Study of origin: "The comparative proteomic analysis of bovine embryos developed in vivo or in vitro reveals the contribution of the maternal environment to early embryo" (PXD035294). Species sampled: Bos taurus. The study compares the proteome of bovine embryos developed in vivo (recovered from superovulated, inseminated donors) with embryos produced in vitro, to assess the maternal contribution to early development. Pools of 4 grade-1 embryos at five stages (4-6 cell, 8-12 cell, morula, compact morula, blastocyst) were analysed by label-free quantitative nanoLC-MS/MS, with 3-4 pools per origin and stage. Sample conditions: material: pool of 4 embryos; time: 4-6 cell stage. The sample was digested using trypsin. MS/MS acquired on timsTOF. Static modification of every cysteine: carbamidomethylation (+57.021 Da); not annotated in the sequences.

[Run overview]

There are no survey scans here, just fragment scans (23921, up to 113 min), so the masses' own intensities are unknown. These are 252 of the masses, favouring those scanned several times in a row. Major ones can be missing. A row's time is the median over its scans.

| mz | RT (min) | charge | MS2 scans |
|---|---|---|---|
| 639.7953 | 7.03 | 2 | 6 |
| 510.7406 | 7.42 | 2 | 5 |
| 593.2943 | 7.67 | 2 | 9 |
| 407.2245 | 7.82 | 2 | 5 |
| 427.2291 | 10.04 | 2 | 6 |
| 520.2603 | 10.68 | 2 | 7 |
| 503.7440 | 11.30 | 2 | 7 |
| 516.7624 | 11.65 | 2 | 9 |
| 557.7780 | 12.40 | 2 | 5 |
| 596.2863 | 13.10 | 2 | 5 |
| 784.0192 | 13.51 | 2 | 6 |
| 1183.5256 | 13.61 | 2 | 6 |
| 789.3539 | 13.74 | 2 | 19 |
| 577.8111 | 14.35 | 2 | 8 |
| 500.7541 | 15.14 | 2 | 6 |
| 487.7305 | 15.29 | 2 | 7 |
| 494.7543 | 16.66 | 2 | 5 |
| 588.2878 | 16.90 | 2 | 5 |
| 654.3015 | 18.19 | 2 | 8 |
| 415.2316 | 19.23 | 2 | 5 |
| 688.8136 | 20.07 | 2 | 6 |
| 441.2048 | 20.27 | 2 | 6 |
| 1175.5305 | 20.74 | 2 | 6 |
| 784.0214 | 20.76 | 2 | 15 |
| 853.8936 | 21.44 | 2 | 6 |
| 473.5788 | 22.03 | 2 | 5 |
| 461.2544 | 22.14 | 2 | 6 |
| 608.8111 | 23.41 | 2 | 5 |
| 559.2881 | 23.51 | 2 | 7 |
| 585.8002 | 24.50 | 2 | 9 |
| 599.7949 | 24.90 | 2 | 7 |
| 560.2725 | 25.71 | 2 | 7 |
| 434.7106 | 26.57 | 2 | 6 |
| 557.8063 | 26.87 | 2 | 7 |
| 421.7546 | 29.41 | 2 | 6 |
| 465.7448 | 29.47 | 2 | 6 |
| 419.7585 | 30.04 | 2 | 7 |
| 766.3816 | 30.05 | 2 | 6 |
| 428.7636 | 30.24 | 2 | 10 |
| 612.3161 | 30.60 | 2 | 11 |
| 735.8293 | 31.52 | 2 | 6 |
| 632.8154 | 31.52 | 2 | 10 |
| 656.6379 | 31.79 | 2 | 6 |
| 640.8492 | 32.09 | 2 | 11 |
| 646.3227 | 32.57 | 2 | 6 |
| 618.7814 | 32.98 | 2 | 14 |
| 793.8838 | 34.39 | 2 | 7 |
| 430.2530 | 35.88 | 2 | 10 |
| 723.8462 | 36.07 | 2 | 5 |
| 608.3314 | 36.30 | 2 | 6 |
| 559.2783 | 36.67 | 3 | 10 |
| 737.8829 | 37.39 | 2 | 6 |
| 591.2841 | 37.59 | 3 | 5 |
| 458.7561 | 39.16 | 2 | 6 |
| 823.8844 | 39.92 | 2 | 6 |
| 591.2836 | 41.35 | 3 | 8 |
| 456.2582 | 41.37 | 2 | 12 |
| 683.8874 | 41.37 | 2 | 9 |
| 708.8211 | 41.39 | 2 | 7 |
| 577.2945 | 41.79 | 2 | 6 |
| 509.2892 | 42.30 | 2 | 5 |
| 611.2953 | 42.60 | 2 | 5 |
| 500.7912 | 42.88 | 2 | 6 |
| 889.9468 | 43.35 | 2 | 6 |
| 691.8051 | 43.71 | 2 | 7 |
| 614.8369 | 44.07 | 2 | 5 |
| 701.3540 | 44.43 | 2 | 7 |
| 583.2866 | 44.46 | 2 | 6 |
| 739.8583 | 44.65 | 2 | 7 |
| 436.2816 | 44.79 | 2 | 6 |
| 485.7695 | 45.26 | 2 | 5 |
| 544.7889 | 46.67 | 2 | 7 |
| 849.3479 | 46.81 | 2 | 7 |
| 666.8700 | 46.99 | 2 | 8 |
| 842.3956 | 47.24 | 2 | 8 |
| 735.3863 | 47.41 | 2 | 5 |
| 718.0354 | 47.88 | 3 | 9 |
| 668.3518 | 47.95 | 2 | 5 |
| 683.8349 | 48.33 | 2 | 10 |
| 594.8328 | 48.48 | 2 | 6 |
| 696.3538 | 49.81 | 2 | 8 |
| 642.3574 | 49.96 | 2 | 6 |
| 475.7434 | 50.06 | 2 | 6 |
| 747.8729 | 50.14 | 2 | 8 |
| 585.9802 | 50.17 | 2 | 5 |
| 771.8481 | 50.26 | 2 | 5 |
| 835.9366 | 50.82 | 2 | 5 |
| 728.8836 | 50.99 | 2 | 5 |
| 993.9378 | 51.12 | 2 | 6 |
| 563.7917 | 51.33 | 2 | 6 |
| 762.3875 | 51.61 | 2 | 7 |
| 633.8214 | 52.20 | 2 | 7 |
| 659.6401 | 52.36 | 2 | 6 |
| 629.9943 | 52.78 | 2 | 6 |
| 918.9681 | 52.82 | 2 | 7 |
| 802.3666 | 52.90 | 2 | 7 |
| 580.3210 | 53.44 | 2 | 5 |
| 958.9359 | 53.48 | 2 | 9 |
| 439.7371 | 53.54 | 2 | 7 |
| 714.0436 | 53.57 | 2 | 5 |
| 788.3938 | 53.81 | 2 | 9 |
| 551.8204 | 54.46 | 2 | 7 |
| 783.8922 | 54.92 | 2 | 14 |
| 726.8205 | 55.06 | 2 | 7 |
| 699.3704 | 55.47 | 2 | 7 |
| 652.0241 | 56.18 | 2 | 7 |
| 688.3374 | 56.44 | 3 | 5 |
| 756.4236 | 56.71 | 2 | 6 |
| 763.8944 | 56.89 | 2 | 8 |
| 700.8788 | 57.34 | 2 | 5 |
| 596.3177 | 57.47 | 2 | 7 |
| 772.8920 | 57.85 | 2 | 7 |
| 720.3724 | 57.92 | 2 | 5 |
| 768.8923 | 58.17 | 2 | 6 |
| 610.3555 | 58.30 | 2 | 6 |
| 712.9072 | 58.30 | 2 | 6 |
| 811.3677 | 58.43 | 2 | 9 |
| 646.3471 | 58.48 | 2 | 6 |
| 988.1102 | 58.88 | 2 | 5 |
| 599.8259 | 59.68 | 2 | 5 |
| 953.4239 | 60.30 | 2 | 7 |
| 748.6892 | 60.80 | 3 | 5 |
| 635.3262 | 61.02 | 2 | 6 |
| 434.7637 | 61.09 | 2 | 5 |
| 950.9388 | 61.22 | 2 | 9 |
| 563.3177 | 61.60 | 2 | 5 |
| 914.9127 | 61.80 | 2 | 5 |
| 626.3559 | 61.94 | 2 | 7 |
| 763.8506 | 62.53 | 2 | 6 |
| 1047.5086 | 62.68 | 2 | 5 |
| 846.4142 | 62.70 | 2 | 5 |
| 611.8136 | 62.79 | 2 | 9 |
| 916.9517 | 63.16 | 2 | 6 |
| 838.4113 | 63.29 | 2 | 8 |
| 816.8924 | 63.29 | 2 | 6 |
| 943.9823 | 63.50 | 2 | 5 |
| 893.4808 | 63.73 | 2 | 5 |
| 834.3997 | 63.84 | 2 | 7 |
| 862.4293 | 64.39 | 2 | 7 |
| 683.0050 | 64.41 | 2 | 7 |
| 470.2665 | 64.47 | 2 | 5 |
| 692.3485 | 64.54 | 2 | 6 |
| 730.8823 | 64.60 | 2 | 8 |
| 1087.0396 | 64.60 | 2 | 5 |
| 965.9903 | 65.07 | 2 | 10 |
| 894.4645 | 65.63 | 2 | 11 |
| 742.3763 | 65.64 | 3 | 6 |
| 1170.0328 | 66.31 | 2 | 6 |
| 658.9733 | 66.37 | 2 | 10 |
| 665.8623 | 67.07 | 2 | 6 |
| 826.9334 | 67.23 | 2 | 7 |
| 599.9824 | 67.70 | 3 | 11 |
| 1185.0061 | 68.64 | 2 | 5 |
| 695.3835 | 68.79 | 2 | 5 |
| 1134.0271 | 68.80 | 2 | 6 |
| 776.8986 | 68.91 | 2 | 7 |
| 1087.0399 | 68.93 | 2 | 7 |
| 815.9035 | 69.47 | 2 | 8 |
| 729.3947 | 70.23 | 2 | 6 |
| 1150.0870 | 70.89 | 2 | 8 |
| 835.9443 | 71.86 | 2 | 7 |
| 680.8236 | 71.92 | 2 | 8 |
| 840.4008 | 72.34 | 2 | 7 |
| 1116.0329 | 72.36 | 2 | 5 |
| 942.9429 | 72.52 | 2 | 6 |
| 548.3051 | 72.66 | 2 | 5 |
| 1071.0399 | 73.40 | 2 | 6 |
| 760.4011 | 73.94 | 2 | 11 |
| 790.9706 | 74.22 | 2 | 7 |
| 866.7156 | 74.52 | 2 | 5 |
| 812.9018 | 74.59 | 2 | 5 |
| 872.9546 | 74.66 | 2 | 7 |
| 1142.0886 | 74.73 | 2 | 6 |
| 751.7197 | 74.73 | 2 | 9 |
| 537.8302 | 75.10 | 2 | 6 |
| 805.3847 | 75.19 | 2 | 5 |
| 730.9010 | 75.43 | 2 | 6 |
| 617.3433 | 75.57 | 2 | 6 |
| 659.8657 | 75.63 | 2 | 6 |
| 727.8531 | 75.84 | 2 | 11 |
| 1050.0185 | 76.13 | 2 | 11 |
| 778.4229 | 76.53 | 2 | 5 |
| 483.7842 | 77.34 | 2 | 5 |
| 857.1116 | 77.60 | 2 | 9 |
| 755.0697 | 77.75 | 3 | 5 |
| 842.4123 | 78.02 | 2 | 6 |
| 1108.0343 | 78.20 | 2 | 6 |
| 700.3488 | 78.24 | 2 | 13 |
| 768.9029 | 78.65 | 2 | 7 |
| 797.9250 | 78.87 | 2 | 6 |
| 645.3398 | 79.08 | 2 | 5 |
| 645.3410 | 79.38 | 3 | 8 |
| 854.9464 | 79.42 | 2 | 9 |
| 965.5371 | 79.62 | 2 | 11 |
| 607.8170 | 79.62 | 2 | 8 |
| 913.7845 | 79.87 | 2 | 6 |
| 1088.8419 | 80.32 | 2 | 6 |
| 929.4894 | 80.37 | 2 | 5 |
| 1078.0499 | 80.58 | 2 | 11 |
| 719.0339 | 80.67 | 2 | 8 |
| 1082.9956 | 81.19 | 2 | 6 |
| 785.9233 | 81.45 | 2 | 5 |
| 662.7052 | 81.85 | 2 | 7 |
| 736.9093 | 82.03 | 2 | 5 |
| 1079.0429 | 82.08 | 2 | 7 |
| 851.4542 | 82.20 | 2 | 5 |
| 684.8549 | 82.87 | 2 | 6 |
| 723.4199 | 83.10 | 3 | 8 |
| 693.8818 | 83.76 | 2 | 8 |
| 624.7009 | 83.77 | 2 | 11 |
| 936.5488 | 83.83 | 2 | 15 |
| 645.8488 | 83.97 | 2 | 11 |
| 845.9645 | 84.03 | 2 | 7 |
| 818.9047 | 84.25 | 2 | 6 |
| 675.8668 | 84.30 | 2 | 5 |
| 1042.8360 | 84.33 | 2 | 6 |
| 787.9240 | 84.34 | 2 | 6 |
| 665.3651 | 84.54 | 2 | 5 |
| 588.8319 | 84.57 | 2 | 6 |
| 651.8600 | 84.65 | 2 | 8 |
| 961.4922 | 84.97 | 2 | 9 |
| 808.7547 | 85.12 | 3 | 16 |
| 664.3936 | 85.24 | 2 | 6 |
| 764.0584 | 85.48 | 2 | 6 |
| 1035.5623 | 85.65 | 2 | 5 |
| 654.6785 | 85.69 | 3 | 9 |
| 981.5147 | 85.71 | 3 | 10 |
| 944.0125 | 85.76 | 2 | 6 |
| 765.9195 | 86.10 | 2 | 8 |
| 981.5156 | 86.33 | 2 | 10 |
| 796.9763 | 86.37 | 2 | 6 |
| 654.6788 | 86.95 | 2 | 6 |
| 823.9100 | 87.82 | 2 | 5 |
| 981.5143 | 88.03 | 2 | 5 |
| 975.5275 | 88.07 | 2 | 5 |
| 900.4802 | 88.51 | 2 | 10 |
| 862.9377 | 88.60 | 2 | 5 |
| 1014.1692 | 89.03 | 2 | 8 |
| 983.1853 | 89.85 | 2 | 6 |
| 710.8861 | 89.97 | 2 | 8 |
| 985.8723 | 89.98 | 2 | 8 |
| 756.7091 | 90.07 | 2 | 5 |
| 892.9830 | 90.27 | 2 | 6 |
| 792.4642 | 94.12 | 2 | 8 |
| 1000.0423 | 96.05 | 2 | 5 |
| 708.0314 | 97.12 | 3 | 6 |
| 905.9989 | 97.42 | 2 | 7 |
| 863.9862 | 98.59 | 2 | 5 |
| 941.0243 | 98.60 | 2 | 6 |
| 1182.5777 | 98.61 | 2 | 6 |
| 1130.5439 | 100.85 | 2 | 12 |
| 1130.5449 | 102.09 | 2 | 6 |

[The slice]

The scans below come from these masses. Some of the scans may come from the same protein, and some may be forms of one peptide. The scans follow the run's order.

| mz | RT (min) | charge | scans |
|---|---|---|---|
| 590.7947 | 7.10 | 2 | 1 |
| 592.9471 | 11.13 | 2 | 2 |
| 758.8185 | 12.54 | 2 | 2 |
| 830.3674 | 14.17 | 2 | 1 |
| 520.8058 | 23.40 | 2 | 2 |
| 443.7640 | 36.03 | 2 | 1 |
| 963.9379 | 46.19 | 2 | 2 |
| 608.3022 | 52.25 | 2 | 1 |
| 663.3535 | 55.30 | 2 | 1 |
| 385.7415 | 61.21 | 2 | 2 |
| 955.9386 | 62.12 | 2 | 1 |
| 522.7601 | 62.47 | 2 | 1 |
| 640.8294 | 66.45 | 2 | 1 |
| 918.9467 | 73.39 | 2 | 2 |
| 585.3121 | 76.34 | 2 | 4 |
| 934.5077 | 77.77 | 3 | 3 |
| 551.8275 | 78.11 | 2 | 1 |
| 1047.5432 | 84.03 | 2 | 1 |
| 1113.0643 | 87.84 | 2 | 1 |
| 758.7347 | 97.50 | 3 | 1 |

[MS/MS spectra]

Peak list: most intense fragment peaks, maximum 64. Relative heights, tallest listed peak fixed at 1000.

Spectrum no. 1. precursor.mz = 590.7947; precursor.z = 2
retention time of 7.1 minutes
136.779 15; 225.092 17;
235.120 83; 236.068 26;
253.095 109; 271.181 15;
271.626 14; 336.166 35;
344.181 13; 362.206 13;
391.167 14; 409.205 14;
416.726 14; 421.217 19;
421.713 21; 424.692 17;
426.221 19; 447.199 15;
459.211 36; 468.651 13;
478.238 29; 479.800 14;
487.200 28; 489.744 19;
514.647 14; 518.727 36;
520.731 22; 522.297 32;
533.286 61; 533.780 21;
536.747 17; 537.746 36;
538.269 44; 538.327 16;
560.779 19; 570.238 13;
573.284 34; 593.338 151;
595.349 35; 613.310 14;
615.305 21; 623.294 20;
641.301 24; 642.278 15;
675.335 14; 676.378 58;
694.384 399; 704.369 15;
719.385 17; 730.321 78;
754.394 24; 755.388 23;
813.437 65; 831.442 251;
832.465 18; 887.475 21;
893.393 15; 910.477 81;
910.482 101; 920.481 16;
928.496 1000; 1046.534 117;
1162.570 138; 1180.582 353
Peak identities:
internal-HP	235.120
b2	253.095
y2-NH3	271.181
internal-PHT	336.166
b8^2	447.199
a4	459.211
internal-PHTAA	478.238
b4	487.200
y4	522.297
y9^2	533.286
b5-H2O	570.238
y5	593.338
internal-PHTAAY	641.301
y6-H2O	676.378
y6	694.384
b7	730.321
y7-H2O	813.437
y7	831.442
b8	893.393
y8-H2O	910.482
y8	928.496
precursor	1180.582
Sequence: DHPHTAAYLR
Posterior probability: 0.99

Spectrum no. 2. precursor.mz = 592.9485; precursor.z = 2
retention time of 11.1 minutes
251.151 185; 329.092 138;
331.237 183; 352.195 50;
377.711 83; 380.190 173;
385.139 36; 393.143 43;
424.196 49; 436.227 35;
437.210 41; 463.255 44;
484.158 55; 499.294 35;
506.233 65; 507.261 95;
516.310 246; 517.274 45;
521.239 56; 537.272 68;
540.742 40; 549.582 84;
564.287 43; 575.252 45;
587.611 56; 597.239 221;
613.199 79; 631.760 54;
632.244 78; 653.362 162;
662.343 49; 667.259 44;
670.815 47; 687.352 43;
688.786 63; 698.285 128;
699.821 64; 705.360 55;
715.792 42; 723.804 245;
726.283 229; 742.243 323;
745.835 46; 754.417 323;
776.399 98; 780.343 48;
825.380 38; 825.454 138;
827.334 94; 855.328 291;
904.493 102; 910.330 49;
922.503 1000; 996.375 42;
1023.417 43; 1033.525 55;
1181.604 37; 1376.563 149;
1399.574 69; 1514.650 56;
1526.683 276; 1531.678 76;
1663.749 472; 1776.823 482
Peak identities: nothing assigned
Sequence: no peptide assigned

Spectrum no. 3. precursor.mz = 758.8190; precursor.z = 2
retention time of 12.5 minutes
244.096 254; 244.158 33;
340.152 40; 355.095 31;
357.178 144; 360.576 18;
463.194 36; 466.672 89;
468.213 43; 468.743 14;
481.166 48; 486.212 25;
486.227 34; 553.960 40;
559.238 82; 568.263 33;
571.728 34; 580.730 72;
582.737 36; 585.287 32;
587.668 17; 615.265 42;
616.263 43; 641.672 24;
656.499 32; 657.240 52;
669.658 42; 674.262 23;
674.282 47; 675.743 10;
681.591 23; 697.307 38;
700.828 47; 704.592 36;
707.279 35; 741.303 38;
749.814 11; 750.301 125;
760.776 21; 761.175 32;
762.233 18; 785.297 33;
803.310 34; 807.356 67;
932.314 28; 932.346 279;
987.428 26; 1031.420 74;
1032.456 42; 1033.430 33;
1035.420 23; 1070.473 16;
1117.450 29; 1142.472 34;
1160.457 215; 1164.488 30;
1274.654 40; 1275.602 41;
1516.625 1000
Peak identities:
b2	244.096
b3-NH3	340.152
b3	357.178
y7^2	466.672
b4-H2O	468.213
b4	486.212
y4	559.238
b5-NH3	568.263
y9-H2O^2	571.728
y9^2	580.730
b5	585.287
y5-NH3	657.240
y5	674.262
b6-NH3	697.307
precursor-H2O^2	749.814
precursor-NH3^2	750.301
y6-H2O	785.297
y6	803.310
y7	932.346
y8	1031.420
y9-H2O	1142.472
y9	1160.457
precursor	1516.625
Sequence: NEIEVEEDHCSR
Posterior probability: 0.99

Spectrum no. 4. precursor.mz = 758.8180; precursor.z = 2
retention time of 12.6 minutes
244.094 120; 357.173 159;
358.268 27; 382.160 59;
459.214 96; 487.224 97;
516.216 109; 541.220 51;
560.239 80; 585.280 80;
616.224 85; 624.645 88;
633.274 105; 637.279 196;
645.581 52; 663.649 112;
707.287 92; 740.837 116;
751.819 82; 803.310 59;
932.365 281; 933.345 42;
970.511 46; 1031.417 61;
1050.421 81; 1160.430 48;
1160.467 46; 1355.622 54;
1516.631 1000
Same precursor as scan 3 and at about the same time. Recurring here: that scan's b2, b3, b5, y6, y7, y8 and y9.
Peak identities:
b2	244.094
b3	357.173
y8^2	516.216
y4-H2O	541.220
b5	585.280
y10^2	637.279
y6	803.310
y7	932.365
y8	1031.417
y9	1160.467
precursor	1516.631
Sequence: NEIEVEEDHCSR
Posterior probability: 0.90

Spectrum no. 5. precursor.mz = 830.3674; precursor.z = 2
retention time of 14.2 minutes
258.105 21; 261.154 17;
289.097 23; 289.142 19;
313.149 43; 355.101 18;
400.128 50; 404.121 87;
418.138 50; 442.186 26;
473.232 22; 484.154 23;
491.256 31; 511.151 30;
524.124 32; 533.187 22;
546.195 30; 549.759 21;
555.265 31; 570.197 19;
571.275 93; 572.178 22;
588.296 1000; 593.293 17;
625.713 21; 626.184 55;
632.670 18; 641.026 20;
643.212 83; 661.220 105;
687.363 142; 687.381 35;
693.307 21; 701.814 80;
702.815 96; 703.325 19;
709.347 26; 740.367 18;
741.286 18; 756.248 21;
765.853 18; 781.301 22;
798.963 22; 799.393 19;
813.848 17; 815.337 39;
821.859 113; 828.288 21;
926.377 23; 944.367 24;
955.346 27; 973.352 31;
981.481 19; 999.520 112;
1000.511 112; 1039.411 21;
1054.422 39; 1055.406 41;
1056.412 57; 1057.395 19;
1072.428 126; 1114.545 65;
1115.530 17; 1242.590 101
Peak identities:
b2	258.105
y2	261.154
internal-QC	289.097
internal-PSQ	313.149
b3-H2O	400.128
internal-CQD	404.121
b3	418.138
y4-H2O	473.232
y9-H2O^2	491.256
b4	546.195
y5-NH3	571.275
y5	588.296
b5-H2O	643.212
b5	661.220
y6	687.363
y12-NH3^2	693.307
y12^2	701.814
precursor-NH3^2	821.859
b7-NH3	828.288
b8-H2O	955.346
b8	973.352
b9-H2O	1054.422
b9-NH3	1055.406
b9	1072.428
y10	1114.545
y11	1242.590
Sequence: EQCQDPSQVPTENK
Posterior probability: 0.99

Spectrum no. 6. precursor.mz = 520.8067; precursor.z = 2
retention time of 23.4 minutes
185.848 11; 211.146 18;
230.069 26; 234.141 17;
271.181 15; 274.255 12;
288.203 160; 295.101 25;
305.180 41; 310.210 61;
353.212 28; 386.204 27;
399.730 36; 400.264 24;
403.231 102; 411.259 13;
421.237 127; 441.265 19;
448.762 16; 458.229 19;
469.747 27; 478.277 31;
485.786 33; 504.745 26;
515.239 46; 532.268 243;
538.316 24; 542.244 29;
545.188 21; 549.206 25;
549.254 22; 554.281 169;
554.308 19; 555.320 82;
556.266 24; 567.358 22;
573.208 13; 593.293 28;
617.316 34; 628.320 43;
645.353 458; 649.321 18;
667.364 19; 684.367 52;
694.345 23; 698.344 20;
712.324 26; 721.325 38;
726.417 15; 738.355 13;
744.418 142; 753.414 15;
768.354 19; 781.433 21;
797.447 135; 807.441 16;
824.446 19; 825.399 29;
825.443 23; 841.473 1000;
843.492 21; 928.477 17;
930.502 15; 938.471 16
Peak identities:
y2-NH3	271.181
y2	288.203
internal-PVL	310.210
y3-NH3	386.204
y3	403.231
y7^2	421.237
y4-NH3	515.239
y4	532.268
internal-PVLED	554.281
y5-NH3	628.320
y5	645.353
internal-PVLEDL	667.364
y6-H2O	726.417
y6	744.418
b7	753.414
y7-NH3	824.446
y7	841.473
Sequence: AKPVLEDLR
Posterior probability: 0.99
Likely interfering peptide: NMLEHLASK, 2+, precursor 521.77. Ions: y2 234.141, y3 305.180, y5 555.320, y6 684.367, b6 738.355, y7 797.447

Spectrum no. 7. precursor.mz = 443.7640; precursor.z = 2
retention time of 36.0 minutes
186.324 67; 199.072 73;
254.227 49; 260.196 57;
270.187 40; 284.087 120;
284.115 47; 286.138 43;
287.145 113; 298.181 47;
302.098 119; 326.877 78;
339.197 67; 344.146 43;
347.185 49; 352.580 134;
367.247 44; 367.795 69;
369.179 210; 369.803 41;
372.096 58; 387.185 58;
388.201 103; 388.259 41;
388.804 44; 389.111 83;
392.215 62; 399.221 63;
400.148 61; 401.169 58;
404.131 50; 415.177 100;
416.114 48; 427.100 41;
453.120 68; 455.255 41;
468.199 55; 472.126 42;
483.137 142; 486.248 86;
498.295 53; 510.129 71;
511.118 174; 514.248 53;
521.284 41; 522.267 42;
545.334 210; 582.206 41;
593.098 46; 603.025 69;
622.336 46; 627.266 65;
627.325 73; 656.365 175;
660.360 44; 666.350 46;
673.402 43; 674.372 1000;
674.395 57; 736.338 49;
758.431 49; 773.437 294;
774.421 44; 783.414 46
Peak identities:
y2	260.196
internal-EDG-H2O	284.087
internal-DGI	286.138
internal-EDG	302.098
internal-VED	344.146
internal-DGIL	399.221
b5	514.248
y5	545.334
b6	627.325
y6-H2O	656.365
y6	674.372
y7	773.437
Sequence: LVEDGILK
Posterior probability: 0.99

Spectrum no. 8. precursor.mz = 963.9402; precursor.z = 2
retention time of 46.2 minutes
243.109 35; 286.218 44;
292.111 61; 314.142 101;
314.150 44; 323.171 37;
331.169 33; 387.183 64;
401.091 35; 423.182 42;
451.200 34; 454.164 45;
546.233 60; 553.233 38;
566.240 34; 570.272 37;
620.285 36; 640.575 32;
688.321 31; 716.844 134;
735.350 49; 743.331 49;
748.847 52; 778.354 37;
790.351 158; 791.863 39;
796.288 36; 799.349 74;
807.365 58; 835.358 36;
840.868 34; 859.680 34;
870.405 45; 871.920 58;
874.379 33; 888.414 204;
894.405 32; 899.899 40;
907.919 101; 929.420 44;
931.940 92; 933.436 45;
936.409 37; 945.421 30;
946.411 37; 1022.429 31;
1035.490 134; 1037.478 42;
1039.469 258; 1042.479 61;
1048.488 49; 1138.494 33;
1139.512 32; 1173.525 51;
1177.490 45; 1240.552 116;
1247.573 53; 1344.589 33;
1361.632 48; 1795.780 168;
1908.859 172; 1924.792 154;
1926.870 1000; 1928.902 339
Peak identities:
b3	243.109
b4	314.142
internal-PGPA	323.171
b6-NH3	553.233
y5	566.240
b6	570.272
b15^2	716.844
y14^2	743.331
b16^2	790.351
y15^2	807.365
b17^2	840.868
y9-H2O	870.405
b9-H2O	874.379
y9	888.414
precursor-CH4SO^2	931.940
b10-NH3	1022.429
y10	1035.490
b10	1039.469
b14-NH3	1344.589
b14	1361.632
b18	1795.780
precursor	1926.870
Sequence: NAGAQQNAHFPGPAAM[+15.9949]TDI
Posterior probability: 0.99

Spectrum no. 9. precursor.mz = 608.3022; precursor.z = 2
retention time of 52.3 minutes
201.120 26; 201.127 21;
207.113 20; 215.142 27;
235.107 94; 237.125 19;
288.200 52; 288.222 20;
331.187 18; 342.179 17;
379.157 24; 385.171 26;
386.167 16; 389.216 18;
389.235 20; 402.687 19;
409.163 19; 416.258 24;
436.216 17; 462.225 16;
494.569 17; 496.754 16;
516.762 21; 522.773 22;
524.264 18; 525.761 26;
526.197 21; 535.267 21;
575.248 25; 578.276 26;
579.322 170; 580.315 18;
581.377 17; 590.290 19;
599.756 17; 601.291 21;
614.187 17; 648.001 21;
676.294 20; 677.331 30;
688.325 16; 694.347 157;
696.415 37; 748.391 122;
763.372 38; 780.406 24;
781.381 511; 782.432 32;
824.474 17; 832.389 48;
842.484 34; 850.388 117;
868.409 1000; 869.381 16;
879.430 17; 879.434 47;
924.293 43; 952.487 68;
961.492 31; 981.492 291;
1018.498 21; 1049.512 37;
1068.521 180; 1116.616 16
Peak identities:
internal-SI	201.120
a2	207.113
b2	235.107
y2	288.200
y3	416.258
y9-H2O^2	525.761
y4	579.322
y5	694.347
y6-H2O	763.372
y6	781.381
y7-H2O	850.388
y7	868.409
y8	981.492
y9	1068.521
Sequence: FSISSDYQLR
Posterior probability: 0.99

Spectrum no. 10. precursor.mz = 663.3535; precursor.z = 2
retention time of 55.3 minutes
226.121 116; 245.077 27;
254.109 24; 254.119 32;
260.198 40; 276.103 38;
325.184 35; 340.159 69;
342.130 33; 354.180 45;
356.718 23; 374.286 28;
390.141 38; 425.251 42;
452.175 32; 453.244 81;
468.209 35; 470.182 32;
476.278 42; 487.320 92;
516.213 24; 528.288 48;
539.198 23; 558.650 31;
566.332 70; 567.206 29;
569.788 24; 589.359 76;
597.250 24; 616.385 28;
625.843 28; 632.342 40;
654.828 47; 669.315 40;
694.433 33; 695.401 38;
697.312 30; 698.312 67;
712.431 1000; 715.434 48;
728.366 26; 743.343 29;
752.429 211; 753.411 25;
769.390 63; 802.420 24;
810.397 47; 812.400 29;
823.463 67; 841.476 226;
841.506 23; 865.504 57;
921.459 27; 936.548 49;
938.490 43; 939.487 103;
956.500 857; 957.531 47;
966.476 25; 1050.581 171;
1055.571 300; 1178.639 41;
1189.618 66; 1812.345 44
Peak identities:
b2	276.103
b3	390.141
y4	476.278
y5	589.359
precursor-NH3^2	654.828
y6	752.429
y7	865.504
y8	936.548
y9	1050.581
y10	1178.639
Sequence: M[+15.9949]QNALYLSLTR
Posterior probability: 0.90

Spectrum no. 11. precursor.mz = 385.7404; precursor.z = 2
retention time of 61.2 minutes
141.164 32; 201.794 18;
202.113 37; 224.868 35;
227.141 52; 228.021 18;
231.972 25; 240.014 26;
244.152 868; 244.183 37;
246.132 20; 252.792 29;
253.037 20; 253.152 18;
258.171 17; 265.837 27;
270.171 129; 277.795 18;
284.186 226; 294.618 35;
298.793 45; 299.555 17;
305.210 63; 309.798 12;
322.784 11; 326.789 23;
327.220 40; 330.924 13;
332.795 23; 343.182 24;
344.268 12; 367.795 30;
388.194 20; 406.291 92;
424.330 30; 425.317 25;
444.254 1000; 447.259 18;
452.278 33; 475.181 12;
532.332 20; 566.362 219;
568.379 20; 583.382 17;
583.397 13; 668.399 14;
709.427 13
Peak identities:
b2	227.141
Sequence: [+42.0106]-LAGQVLK
Posterior probability: 0.60

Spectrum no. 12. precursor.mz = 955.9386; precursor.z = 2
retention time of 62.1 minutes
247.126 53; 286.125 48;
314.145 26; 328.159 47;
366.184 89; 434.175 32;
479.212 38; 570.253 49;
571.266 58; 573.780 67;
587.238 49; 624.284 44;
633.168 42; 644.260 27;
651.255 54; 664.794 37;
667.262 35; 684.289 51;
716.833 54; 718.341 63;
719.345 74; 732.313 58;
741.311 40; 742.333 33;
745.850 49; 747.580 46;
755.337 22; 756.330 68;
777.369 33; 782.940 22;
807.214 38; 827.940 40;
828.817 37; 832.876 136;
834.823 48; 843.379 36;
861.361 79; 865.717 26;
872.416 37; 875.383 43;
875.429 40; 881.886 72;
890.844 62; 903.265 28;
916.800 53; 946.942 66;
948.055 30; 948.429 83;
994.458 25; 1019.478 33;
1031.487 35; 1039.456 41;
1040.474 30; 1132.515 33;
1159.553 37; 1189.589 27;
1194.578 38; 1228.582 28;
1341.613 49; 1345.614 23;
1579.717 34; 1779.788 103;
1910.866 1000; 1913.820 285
Relative to scan 8, the neutral mass is about 16.00 Da lighter. Shared peaks include scan 8's b4, b10 and b15^2. Moved by the same mass, divided by the ion's charge: scan 8's b17^2 to 832.876, b18 to 1779.788, y9 to 872.416, y10 to 1019.478.
Peak identities:
y2	247.126
b4	314.145
internal-AQQ	328.159
y4	479.212
b6	570.253
b15^2	716.833
y7	718.341
b8	755.337
b17^2	832.876
y9	872.416
b18-NH3^2	881.886
precursor-H2O^2	946.942
y10	1019.478
b10	1039.456
y13	1341.613
y15-H2O	1579.717
b18	1779.788
precursor	1910.866
Sequence: NAGAQQNAHFPGPAAMTDI
Posterior probability: 0.99

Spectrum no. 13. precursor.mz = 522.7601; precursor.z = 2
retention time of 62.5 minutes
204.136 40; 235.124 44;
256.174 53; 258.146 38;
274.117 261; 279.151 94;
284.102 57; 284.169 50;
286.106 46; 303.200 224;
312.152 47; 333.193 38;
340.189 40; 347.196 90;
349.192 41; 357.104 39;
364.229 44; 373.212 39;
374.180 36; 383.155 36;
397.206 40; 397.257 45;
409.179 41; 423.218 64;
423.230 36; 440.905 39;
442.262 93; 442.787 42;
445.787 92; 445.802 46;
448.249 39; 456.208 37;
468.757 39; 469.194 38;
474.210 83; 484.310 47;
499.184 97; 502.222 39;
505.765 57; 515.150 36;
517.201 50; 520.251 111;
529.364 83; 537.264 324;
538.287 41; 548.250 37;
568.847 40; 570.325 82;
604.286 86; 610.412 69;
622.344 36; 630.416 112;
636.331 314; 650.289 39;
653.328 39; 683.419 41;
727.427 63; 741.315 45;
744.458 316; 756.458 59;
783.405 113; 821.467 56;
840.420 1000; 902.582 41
Peak identities:
y2-H2O	258.146
b4	409.179
y3	423.218
y4	537.264
b6-H2O	604.286
y5	636.331
y6	783.405
y7	840.420
Sequence: GFGFVNFEK
Posterior probability: 0.99
Likely interfering peptide: DWNTLIVGK, 2+, precursor 523.29. Ions: y3 303.200, b4 517.201, y5 529.364, y6 630.416, y7 744.458

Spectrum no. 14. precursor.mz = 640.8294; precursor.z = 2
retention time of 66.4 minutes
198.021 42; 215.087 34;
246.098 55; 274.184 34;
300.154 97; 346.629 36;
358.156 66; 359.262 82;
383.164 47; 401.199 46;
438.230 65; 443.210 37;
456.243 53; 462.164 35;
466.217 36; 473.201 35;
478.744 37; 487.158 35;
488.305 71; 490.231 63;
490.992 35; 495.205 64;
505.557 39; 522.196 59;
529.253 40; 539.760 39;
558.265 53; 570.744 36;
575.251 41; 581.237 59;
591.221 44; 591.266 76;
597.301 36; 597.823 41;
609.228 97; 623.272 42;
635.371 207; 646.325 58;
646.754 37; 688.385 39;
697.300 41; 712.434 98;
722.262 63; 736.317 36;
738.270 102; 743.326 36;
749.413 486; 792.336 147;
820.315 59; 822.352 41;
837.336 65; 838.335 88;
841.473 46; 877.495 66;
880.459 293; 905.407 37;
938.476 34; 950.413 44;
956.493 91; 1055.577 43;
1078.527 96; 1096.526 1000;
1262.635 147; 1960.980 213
Peak identities:
b3	300.154
y3	359.262
b4	401.199
internal-DTMN	462.164
y4	488.305
internal-MNFE	522.196
y9-H2O^2	539.760
y5	635.371
y6	749.413
y7	880.459
y9	1096.526
Sequence: ALDTMNFEVIK
Posterior probability: 0.99

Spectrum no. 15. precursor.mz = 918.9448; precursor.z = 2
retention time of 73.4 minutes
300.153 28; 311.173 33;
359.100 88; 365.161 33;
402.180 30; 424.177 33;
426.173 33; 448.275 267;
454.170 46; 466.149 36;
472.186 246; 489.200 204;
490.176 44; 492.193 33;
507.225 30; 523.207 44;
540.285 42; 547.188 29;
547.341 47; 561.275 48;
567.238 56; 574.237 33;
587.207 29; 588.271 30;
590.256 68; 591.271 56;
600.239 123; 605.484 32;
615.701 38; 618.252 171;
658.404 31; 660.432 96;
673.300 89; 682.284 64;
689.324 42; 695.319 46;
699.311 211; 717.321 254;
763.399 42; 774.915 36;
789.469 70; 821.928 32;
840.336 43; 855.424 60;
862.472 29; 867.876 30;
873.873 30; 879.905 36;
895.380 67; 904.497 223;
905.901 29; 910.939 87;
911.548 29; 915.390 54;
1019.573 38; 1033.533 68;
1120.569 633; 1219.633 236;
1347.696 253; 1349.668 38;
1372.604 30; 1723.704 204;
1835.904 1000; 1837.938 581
Peak identities:
b3-H2O	359.100
y4	448.275
b4-H2O	472.186
y5	547.341
a5	590.256
b5-H2O	600.239
b5	618.252
y6	660.432
a6	689.324
b6-H2O	699.311
b6	717.321
y7	789.469
y8	904.497
b8-H2O	915.390
y9	1033.533
y10	1120.569
y11	1219.633
y12	1347.696
Sequence: ECSLQVSEDELVSTLK
Posterior probability: 0.99

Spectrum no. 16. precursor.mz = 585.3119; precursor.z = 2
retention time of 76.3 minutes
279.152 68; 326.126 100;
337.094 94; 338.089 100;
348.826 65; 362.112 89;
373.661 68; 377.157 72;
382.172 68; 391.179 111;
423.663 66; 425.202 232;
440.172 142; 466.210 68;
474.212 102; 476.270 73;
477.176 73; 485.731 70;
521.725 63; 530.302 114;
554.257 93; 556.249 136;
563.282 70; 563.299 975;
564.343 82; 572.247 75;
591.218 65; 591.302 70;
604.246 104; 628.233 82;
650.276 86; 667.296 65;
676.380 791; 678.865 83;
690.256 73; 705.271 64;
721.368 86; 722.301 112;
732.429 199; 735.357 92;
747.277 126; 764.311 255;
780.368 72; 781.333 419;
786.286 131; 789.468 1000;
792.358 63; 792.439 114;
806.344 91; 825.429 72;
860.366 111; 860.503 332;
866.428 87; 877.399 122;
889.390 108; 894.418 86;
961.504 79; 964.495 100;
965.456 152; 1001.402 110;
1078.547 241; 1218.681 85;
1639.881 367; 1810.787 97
Peak identities: nothing assigned
Sequence: no reliable match

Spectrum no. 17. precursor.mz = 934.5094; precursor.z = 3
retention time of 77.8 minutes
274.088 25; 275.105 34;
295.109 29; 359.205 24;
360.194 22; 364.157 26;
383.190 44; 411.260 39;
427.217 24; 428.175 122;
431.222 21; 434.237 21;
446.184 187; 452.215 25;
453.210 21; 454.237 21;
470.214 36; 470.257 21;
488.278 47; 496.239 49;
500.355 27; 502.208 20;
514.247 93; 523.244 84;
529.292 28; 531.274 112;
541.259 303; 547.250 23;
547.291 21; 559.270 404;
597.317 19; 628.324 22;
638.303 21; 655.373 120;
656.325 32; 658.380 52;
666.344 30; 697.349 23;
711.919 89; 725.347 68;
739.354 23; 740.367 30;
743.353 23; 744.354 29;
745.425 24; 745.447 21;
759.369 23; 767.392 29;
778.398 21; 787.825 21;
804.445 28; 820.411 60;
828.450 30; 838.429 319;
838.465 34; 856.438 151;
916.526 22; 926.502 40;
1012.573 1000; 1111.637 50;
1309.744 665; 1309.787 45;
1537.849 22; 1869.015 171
Peak identities: nothing assigned
Sequence: not identified
Seems to contain ions of: TASADLPTVPLGSAVEAIR, 2+, precursor 934.51. Ions: b6 559.270, b7 656.325, y7 745.425, b9 856.438, y10 1012.573, y13 1309.744, y15 1537.849

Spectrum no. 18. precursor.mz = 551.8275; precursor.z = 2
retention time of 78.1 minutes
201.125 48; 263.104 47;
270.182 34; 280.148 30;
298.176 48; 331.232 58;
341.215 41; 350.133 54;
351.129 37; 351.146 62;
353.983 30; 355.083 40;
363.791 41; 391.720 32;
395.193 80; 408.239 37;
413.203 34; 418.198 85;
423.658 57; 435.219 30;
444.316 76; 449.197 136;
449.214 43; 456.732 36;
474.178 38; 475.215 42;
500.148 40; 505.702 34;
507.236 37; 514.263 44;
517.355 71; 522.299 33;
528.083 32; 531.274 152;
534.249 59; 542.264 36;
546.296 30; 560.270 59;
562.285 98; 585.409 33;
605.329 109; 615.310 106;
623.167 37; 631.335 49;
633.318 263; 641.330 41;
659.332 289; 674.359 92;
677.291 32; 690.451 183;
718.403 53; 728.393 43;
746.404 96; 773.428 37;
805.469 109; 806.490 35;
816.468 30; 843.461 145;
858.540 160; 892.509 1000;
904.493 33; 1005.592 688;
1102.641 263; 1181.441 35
Peak identities:
a3	270.182
b3	298.176
y3	331.232
internal-SDF	350.133
b4-H2O	395.193
b4	413.203
y4	444.316
internal-SDFV	449.197
b5-H2O	542.264
b5	560.270
b6-H2O	641.330
b6	659.332
y6	690.451
y7	805.469
b8	843.461
y8	892.509
y9	1005.592
precursor	1102.641
Sequence: PLSDFVLALK
Posterior probability: 0.99

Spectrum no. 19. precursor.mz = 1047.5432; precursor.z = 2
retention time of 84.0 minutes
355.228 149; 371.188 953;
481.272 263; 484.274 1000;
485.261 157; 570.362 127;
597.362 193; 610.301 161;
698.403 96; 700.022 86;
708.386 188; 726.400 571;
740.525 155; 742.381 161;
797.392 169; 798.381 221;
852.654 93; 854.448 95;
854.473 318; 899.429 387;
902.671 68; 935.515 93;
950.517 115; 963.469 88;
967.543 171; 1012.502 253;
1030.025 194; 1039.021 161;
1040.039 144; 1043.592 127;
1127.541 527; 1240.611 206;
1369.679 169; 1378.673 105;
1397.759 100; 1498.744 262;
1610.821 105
Peak identities:
internal-VLAA	355.228
internal-LAAD	371.188
b9^2	484.274
b5	597.362
y15-NH3^2	797.392
b8	854.473
b9-NH3	950.517
b9	967.543
precursor-NH3^2	1039.021
y10	1127.541
y11	1240.611
y15	1610.821
Sequence: RDLVLAADLASLYAMTQDK
Posterior probability: 0.60

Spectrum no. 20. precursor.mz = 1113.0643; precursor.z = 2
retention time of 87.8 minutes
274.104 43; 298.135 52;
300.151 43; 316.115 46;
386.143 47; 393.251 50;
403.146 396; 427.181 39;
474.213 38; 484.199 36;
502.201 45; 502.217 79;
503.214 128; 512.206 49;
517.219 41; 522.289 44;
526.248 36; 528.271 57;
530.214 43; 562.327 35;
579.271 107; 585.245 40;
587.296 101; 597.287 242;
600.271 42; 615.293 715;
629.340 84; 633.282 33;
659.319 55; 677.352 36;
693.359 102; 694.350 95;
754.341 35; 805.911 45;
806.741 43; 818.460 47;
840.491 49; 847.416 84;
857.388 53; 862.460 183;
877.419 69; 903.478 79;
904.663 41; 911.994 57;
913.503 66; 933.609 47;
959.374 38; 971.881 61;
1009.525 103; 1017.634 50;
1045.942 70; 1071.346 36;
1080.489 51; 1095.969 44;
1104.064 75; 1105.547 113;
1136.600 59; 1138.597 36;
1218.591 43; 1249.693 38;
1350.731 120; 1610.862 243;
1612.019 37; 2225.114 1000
Peak identities:
b3	274.104
internal-DAE	316.115
y3	393.251
b4	403.146
b5-H2O	484.199
b5	502.217
y4	522.289
b6-H2O	597.287
b6	615.293
y6	693.359
b7-H2O	694.350
y14^2	805.911
b8-H2O	857.388
y15^2	862.460
y16-NH3^2	903.478
y16^2	911.994
precursor-H2O^2	1104.064
y10	1136.600
y11	1249.693
y12	1350.731
y14	1610.862
Sequence: SDAEVLPYTLQTTIGNEVFK
Posterior probability: 0.99

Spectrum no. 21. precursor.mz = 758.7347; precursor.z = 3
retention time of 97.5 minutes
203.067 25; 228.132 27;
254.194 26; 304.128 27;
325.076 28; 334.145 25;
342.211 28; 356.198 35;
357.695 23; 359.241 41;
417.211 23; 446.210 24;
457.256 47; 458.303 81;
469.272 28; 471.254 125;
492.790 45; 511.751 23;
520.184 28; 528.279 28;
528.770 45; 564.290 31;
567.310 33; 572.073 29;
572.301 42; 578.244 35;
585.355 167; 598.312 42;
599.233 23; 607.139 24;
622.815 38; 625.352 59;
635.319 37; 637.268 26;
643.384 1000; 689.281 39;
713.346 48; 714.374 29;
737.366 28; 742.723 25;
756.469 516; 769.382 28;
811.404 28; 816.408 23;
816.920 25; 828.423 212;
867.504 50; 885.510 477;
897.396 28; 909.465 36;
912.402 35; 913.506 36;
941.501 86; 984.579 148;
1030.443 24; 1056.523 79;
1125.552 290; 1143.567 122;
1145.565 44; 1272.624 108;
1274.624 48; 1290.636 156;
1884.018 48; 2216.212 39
Peak identities:
internal-DS	203.067
internal-VQ	228.132
y3-NH3	342.211
y3	359.241
y4	458.303
y9^2	492.790
internal-PVQLE	567.310
y6	643.384
b6	714.374
y7	756.469
b7-NH3	811.404
b7	828.423
y8-H2O	867.504
y8	885.510
a8	913.506
b8	941.501
y9	984.579
b9	1056.523
b10-H2O	1125.552
b10	1143.567
b11-H2O	1272.624
b11	1290.636
Sequence: FPVQLENIDSFVELGQVALR
Posterior probability: 0.98

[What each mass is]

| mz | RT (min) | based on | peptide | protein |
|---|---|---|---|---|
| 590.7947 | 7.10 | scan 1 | DHPHTAAYLR | PTRHD1 |
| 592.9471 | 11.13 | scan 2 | unknown | - |
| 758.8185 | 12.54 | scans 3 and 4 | NEIEVEEDHCSR | KIF23 |
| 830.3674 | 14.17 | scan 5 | EQCQDPSQVPTENK | NCSTN |
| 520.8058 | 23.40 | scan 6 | AKPVLEDLR | APOA1 |
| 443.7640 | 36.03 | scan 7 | LVEDGILK | CTNNA1 |
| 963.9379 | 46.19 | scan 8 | NAGAQQNAHFPGPAAM[+15.9949]TDI | EPB41L5 |
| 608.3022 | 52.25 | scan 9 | FSISSDYQLR | Endopin 2C (Q32T06) |
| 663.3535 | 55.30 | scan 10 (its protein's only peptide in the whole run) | M[+15.9949]QNALYLSLTR | LGI2 (rests on one peptide) |
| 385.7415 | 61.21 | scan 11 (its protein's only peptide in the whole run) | [+42.0106]-LAGQVLK (uncertain) | CALCR, if the peptide is right (rests on one peptide) |
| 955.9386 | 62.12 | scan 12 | NAGAQQNAHFPGPAAMTDI | EPB41L5 |
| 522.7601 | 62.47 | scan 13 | GFGFVNFEK | PABPC1L |
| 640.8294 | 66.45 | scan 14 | ALDTMNFEVIK | PABPC1L |
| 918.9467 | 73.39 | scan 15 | ECSLQVSEDELVSTLK | UBL4A |
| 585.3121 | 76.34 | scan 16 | unknown | - |
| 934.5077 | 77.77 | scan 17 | unknown | - |
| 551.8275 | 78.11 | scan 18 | PLSDFVLALK | BCS1L |
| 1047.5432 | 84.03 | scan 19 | RDLVLAADLASLYAMTQDK (uncertain) | PLXNB2, if the peptide is right |
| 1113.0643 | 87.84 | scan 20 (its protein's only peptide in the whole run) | SDAEVLPYTLQTTIGNEVFK | TDRD7 (rests on one peptide) |
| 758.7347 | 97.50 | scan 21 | FPVQLENIDSFVELGQVALR | NCSTN |

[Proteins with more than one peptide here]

- Scans 5 and 21: 2 peptides of Nicastrin (NCSTN, A0A3Q1MDC6). These scans cover residues 408-427 and 640-653 of its 765 residues.
- Scans 13 and 14: 2 peptides of Polyadenylate-binding protein (PABPC1L, E1BNB4). These scans cover residues 68-78 and 232-240 of its 618 residues.